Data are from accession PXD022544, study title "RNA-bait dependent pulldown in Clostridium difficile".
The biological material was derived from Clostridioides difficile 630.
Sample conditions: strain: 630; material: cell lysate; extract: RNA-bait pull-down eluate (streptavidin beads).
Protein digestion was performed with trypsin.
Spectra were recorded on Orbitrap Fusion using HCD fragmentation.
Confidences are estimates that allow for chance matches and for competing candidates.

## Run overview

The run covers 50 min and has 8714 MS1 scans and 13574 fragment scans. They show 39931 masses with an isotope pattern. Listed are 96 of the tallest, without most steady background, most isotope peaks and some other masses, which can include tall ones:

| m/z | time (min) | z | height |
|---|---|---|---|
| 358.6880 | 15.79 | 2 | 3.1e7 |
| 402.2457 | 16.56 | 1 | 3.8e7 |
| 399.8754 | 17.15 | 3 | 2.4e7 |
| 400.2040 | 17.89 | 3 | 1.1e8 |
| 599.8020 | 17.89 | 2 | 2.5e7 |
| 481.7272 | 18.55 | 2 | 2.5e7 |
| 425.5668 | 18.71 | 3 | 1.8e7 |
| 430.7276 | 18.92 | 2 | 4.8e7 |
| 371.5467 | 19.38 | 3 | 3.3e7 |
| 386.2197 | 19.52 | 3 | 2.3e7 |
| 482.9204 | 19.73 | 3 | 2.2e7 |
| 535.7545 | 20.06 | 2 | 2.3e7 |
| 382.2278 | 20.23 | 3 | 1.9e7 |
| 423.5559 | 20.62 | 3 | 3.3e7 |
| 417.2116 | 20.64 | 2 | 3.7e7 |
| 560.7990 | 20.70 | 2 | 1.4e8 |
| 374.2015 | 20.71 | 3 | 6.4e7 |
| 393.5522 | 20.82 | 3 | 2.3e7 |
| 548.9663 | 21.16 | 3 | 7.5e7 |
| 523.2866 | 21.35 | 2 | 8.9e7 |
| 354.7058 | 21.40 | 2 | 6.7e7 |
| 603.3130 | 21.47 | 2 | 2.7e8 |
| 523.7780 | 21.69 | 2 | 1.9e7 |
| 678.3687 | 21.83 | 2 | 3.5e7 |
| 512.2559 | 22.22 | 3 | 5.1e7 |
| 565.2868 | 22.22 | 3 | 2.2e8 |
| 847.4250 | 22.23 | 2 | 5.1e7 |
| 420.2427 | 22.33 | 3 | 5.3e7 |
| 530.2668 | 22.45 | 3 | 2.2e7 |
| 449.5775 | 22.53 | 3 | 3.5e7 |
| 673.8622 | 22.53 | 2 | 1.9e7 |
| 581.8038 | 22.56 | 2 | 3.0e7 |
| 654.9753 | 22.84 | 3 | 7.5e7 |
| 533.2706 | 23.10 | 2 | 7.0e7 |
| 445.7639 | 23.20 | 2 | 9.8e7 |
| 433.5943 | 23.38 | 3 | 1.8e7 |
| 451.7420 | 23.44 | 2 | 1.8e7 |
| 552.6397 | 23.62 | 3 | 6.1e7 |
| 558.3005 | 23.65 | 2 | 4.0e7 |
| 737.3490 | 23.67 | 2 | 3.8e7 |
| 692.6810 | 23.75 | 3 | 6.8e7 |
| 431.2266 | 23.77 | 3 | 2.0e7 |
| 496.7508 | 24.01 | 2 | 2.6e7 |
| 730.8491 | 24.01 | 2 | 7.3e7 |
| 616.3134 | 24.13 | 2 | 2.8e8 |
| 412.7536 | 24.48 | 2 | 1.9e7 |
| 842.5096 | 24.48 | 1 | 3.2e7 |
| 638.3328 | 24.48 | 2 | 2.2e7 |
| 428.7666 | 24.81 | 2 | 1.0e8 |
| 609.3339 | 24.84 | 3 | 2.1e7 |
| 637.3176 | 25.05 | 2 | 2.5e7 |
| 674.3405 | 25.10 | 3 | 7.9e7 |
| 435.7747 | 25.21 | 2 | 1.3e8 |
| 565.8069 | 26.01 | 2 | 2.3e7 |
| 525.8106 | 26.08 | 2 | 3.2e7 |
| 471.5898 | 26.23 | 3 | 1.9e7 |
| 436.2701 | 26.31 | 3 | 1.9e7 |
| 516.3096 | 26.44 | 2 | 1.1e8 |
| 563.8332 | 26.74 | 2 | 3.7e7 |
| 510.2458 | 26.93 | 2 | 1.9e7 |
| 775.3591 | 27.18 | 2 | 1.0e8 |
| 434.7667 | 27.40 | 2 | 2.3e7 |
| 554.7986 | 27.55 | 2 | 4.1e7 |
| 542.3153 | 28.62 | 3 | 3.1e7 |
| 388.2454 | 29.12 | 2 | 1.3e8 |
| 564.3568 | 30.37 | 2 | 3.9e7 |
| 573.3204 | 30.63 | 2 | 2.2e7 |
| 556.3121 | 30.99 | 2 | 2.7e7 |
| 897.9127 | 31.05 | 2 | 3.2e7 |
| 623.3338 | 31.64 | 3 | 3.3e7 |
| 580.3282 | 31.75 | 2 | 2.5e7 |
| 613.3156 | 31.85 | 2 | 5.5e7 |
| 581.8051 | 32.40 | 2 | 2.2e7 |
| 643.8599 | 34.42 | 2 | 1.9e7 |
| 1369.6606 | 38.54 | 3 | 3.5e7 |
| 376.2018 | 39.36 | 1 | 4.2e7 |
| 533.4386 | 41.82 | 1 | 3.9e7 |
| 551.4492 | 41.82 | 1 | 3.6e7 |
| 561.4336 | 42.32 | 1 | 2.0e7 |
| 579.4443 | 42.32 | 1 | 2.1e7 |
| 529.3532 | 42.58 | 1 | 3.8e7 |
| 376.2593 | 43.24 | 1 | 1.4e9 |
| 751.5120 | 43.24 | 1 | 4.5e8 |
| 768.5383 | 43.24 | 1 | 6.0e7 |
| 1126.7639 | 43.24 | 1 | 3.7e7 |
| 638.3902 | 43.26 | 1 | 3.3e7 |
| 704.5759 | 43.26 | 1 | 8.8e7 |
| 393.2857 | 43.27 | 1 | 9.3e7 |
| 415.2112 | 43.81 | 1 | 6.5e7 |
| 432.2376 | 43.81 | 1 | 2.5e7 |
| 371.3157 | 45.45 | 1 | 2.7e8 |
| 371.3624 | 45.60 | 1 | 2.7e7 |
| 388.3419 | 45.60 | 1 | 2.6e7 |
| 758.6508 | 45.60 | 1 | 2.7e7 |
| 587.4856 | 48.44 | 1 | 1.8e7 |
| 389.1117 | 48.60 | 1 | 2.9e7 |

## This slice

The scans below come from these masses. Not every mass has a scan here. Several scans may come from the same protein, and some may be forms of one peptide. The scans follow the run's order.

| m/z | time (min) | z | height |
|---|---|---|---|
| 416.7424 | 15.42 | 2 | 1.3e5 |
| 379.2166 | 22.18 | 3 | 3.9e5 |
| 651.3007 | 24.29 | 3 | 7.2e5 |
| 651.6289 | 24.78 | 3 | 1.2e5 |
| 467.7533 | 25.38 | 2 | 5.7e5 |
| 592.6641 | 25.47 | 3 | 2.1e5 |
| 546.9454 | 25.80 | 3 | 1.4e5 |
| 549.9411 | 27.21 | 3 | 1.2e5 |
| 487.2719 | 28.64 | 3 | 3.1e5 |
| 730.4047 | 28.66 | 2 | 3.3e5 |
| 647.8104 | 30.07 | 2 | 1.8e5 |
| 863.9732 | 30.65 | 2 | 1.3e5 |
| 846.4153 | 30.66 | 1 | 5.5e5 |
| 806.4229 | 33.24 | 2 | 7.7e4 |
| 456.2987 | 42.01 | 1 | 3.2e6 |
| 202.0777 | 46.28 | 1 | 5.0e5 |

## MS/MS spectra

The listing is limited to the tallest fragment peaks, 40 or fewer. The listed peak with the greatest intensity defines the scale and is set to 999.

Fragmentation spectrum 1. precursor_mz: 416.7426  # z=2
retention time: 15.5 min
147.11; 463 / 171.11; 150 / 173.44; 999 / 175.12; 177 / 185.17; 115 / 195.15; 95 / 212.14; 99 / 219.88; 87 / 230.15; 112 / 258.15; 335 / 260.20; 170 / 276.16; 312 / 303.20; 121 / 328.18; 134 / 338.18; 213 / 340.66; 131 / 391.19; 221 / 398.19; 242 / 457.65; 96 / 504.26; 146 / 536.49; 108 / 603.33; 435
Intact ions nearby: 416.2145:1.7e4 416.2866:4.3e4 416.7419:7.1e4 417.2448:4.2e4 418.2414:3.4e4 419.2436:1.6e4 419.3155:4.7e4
Marked peaks: y1 +K 147.11; y2 +E 276.16; y3 +D 391.19; y4 +L 504.26; y5 +V 603.33; b2 +TK 230.15; y2-H2O 258.15; b2-H2O 212.14; int. VLD 328.18
Call: TKVLDEK
Assignment confidence: 99%
Also possible: n/a
From: Methionyl-tRNA formyltransferase (fmt, Q182S2)

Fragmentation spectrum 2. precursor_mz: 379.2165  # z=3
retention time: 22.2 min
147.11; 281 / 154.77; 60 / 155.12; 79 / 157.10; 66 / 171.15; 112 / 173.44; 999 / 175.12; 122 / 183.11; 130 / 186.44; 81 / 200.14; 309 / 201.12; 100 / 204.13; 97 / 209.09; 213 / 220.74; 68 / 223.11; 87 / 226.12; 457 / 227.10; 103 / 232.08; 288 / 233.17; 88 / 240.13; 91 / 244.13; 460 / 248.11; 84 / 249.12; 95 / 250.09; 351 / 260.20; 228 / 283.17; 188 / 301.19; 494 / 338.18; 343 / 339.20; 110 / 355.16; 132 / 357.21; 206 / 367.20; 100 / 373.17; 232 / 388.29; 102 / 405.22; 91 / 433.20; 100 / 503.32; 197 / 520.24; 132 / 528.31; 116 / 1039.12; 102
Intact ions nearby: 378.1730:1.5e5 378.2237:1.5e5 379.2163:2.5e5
Marked peaks: y1 +K 147.11; y2 +I 260.20; y3 +K 388.29; y4 +D 503.32; b2 +DK 244.13; b3 +E 373.17; b4 +F 520.24; b2-H2O 226.12; b2-NH3 227.10; b3-H2O 355.16; int. IDK 357.21
Call: DKEFIDKIK
Assignment confidence: 99%
Also possible: n/a
From: Methionyl-tRNA formyltransferase (fmt, Q182S2)

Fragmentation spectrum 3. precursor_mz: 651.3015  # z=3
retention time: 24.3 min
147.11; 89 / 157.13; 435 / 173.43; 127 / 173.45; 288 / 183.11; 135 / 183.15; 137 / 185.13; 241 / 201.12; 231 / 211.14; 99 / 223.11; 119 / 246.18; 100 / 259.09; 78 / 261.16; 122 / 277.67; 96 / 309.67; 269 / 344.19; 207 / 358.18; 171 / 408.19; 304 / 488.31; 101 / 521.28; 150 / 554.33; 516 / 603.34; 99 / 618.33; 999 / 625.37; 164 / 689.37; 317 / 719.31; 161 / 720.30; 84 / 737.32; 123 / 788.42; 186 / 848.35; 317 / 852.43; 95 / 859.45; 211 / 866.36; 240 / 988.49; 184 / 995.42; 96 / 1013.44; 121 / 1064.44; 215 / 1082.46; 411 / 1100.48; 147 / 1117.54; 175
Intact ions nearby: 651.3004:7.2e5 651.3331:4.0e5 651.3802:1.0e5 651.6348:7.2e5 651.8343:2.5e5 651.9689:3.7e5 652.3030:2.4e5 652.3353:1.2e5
Marked peaks: y1 +K 147.11; y2 +N 261.16; y3 +M(+15.99) 408.19; y4 +I 521.28; y5 +P 618.33; y5^2+ 309.67; y6 +A 689.37; y7 +Y 852.43; b6 737.32; b7 +E 866.36; b8 +F 1013.44; b9 +S 1100.48; y3-CH4SO 344.19; y5-CH4SO 554.33; y5-CH4SO^2+ 277.67; y6-CH4SO 625.37; b6-H2O 719.31; b6-NH3 720.30; b7-H2O 848.35; b8-H2O 995.42; b9-H2O 1082.46; a2 201.12; int. PI-CO 183.15; int. PI 211.14; int. EE 259.09; int. PIM(+15.99) 358.18
Call: EVQNHEEFSYAPIM(+15.99)NK
Assignment confidence: 99%
Also possible: n/a
From: Methionyl-tRNA formyltransferase (fmt, Q182S2)

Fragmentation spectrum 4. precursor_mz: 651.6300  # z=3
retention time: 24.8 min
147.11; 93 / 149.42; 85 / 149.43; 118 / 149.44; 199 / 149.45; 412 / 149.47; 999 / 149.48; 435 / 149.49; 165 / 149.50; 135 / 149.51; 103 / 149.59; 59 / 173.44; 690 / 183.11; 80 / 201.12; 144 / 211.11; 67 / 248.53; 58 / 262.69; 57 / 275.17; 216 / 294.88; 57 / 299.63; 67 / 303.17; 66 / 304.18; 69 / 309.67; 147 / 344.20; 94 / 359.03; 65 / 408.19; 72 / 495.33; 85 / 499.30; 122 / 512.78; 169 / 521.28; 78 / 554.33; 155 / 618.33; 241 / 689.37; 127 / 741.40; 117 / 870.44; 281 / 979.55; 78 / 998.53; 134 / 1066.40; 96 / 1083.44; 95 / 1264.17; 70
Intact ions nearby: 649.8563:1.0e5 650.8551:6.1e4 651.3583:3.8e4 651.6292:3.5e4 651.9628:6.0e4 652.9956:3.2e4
Compared with scan 3, the neutral mass is about 0.99 Da heavier. The peaks in common include scan 3's y1, y3, y4, y5, y5^2+ and y6.
Marked peaks: y1 +K 147.11; y3 +M(+15.99)N 408.19; y4 +I 521.28; y5 +P 618.33; y5^2+ 309.67; y6 +A 689.37; y3-CH4SO 344.20; y5-CH4SO 554.33; b2-H2O 211.11; b9-H2O 1083.44; a2 201.12
Call: EVQN(+0.98)HEEFSYAPIM(+15.99)NK
Assignment confidence: 60%
Also possible: EVQ(+0.98)NHEEFSYAPIM(+15.99)NK 10%
From: Methionyl-tRNA formyltransferase (fmt, Q182S2), if the peptide is right

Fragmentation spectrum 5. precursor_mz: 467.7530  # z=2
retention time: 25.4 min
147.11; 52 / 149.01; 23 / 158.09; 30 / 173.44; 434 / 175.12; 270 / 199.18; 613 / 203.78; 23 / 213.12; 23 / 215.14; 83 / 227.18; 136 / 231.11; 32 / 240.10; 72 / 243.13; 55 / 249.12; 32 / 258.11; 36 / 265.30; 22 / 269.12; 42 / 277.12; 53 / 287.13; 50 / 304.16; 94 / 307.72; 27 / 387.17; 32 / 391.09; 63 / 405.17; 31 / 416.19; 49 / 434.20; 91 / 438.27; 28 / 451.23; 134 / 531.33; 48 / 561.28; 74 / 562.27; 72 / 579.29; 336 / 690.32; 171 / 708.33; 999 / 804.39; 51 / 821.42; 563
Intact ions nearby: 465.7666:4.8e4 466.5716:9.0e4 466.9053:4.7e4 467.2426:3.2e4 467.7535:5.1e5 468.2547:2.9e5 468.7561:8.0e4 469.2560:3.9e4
Marked peaks: y1 +R 175.12; y2 +E 304.16; y3 +F 451.23; y4 +Q 579.29; y5 +E 708.33; y6 +L 821.42; b2 +IL 227.18; y1-NH3 158.09; y2-NH3 287.13; y3-NH3 434.20; y4-H2O 561.28; y4-NH3 562.27; y5-H2O 690.32; y6-NH3 804.39; a2 199.18; int. LE-CO 215.14; int. EQ-H2O 240.10; int. LE 243.13; int. FE-CO 249.12; int. EQ 258.11; int. FE 277.12; int. EQF-H2O 387.17; int. EQF 405.17
Call: ILEQFER
Assignment confidence: 99%
Also possible: n/a
From: DUF2087 domain-containing protein (CD630_30260, Q184L5)

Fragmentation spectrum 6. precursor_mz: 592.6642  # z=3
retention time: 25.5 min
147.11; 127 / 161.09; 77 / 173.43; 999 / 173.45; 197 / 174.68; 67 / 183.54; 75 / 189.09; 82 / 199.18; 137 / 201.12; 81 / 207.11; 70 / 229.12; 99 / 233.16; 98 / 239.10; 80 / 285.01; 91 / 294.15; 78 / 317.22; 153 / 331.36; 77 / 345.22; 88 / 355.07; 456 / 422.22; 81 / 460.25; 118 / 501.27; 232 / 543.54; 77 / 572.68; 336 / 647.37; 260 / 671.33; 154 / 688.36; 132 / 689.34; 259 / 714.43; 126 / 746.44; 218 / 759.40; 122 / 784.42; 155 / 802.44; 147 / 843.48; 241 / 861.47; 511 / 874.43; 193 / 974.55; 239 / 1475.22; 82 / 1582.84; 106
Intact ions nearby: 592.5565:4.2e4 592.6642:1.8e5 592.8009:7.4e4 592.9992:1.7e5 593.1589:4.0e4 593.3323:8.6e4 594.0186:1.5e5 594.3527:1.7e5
Marked peaks: y1 +K 147.11; y3 +GI 317.22; y6 +SKD 647.37; y7 +V 746.44; y8 +D 861.47; y9 +I 974.55; b2 +ST 189.09; b7 689.34; b8 +I 802.44; b7-H2O 671.33; b8-H2O 784.42; a2 161.09
Call: STKDVGTIIDVSKDGIK
Assignment confidence: 99%
Also possible: n/a
From: Methionyl-tRNA formyltransferase (fmt, Q182S2)

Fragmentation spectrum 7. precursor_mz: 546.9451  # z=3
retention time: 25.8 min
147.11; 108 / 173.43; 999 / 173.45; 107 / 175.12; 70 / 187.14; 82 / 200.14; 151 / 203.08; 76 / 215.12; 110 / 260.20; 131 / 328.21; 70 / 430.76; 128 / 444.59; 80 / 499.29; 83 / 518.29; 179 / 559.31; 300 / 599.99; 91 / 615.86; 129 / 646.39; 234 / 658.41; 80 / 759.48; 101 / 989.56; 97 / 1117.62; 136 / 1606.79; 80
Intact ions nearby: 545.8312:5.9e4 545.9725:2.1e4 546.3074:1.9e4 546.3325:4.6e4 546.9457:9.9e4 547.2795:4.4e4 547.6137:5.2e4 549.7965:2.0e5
Marked peaks: y1 +R 175.12; y4 +ETL 518.29; y5 +K 646.39; y6 +L 759.48; y7^2+ +T 430.76; y8 +E 989.56; y10 +GA 1117.62; y10^2+ 559.31; y11^2+ +I 615.86
Call: M(+15.99)M(+15.99)NIGAETLKETLR
Assignment confidence: 99%
Also possible: n/a
From: Methionyl-tRNA formyltransferase (fmt, Q182S2)

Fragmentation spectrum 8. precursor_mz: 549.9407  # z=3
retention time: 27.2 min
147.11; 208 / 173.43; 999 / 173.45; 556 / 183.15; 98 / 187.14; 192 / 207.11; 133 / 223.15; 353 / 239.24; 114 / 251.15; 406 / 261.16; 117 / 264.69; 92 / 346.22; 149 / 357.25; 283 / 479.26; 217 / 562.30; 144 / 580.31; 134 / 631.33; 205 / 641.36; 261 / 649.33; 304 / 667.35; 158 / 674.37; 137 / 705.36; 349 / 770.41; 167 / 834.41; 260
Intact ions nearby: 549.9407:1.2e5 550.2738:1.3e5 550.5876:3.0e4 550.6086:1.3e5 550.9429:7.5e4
Marked peaks: y1 +K 147.11; y3 +PL 357.25; y6 +SM(+15.99)N 705.36; y7 +E 834.41; b2 +HI 251.15; b4 +LD 479.26; b5 +T 580.31; b6 +S 667.35; y6-CH4SO 641.36; y7-CH4SO 770.41; b3-H2O 346.22; b5-H2O 562.30; b6-H2O 649.33; a2 223.15
Call: HILDTSFESM(+15.99)NPLK
Assignment confidence: 99%
Also possible: n/a
From: DUF2087 domain-containing protein (CD630_30260, Q184L5)

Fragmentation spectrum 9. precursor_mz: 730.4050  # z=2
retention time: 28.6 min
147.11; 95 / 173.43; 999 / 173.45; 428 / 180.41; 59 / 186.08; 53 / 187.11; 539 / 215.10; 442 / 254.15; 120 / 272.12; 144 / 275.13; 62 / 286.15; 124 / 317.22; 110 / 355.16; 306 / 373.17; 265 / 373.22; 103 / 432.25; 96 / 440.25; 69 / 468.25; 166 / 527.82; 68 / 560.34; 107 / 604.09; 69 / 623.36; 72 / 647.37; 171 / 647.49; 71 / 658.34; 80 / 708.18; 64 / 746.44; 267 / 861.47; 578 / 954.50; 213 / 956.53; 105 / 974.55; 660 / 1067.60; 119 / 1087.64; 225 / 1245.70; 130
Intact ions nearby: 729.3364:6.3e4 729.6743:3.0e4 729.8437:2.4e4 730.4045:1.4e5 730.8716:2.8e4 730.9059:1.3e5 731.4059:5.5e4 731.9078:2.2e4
Compared with scan 6, the neutral mass is about 316.18 Da lighter. Shared peaks include scan 6's y1, y3, y6, y7, y8 and y9. Moved by the same mass: that scan's b7 to 373.17 (b4 here).
Marked peaks: y1 +K 147.11; y3 +GI 317.22; y4 +D 432.25; y5 +K 560.34; y6 +S 647.37; y7 +V 746.44; y8 +D 861.47; y9 +I 974.55; y10 +I 1087.64; y12 +GT 1245.70; y12^2+ 623.36; b2 +DV 215.10; b3 +G 272.12; b4 +T 373.17; y9-H2O 956.53; b4-H2O 355.16; b5-H2O 468.25; a2 187.11
Call: DVGTIIDVSKDGIK
Assignment confidence: 99%
Also possible: n/a
From: Methionyl-tRNA formyltransferase (fmt, Q182S2)

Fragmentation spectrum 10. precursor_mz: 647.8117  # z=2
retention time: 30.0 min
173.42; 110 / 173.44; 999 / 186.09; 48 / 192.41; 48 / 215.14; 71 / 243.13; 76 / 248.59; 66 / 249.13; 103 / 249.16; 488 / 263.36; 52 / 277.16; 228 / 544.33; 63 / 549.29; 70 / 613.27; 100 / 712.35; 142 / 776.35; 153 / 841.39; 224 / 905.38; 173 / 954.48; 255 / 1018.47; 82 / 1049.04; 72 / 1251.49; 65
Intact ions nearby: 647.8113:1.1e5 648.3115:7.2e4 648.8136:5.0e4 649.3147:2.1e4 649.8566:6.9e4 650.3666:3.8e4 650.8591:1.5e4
Marked peaks: y5 613.27; y6 +Y 776.35; y7 +E 905.38; y8 +I 1018.47; b2 +YL 277.16; a2 249.16
Call: YLIEYGFM(+15.99)SR
Assignment confidence: 90%
Also possible: n/a
From: DUF2087 domain-containing protein (CD630_30260, Q184L5)

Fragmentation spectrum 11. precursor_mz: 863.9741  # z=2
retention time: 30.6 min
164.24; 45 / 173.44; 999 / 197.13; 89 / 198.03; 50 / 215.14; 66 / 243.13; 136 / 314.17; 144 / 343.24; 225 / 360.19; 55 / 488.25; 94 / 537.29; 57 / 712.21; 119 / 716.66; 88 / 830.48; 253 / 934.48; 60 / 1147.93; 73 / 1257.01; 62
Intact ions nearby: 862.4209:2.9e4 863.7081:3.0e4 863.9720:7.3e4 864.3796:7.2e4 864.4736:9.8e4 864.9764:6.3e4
Marked peaks: y3 +PVK 343.24; y7 830.48; b2 +EL 243.13; b3 +A 314.17; a2 215.14; int. PVY 360.19; int. PVYQ 488.25
Call: ELAIENNIPVYQPVK
Assignment confidence: 90%
Also possible: n/a
From: Methionyl-tRNA formyltransferase (fmt, Q182S2)

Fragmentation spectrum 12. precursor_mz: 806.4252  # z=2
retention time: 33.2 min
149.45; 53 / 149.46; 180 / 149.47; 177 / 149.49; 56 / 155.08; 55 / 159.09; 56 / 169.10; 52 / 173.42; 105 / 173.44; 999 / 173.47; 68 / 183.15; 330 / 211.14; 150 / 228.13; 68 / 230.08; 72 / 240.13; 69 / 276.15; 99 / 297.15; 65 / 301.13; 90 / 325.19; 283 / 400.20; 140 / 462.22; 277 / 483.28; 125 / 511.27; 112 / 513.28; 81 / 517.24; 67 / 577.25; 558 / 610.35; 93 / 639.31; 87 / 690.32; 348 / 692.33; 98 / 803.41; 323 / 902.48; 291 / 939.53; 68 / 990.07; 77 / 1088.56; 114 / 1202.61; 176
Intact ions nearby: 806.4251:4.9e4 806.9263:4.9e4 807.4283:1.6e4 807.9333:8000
Marked peaks: y2 +EK 276.15; y4 +GE 462.22; y5 +N(+0.98) 577.25; y6 +I 690.32; y7 +I 803.41; y8 +V 902.48; y9 +W 1088.56; y10 +N 1202.61; b4 297.15; int. AAP 240.13; int. PIN 325.19; int. NWV 400.20; int. PINW 511.27; int. INWV 513.28; imm. W 159.09
Call: GAAPINWVIIN(+0.98)GEEK
Assignment confidence: 99%
Also possible: n/a
From: Methionyl-tRNA formyltransferase (fmt, Q182S2)

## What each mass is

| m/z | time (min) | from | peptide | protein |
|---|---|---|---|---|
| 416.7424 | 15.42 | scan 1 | TKVLDEK | fmt |
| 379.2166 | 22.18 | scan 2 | DKEFIDKIK | fmt |
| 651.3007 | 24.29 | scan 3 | EVQNHEEFSYAPIM(+15.99)NK | fmt |
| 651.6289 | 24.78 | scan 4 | EVQN(+0.98)HEEFSYAPIM(+15.99)NK (uncertain) | fmt, if the peptide is right |
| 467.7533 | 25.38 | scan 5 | ILEQFER | DUF2087 domain-containing protein (Q184L5) |
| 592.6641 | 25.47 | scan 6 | STKDVGTIIDVSKDGIK | fmt |
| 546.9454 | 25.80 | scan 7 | M(+15.99)M(+15.99)NIGAETLKETLR | fmt |
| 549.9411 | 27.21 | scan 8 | HILDTSFESM(+15.99)NPLK | DUF2087 domain-containing protein (Q184L5) |
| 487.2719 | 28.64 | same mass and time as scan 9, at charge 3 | DVGTIIDVSKDGIK | fmt |
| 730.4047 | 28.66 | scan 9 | DVGTIIDVSKDGIK | fmt |
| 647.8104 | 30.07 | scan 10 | YLIEYGFM(+15.99)SR | DUF2087 domain-containing protein (Q184L5) |
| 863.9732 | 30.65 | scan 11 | ELAIENNIPVYQPVK | fmt |
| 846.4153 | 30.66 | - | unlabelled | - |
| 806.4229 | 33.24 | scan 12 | GAAPINWVIIN(+0.98)GEEK | fmt |
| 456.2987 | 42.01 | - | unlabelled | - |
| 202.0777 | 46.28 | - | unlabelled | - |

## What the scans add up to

- Scans 1, 2, 3, 6, 7, 9, 11 and 12: 8 peptides of Methionyl-tRNA formyltransferase (fmt, Q182S2). These scans cover residues 50-64, 67-75, 116-130, 168-181, 191-206 and 247-270 of its 309 residues. Scan 4 may belong here too.
- Scans 5, 8 and 10: 3 peptides of DUF2087 domain-containing protein (CD630_30260, Q184L5). These scans cover residues 166-179, 197-203 and 229-238 of its 248 residues.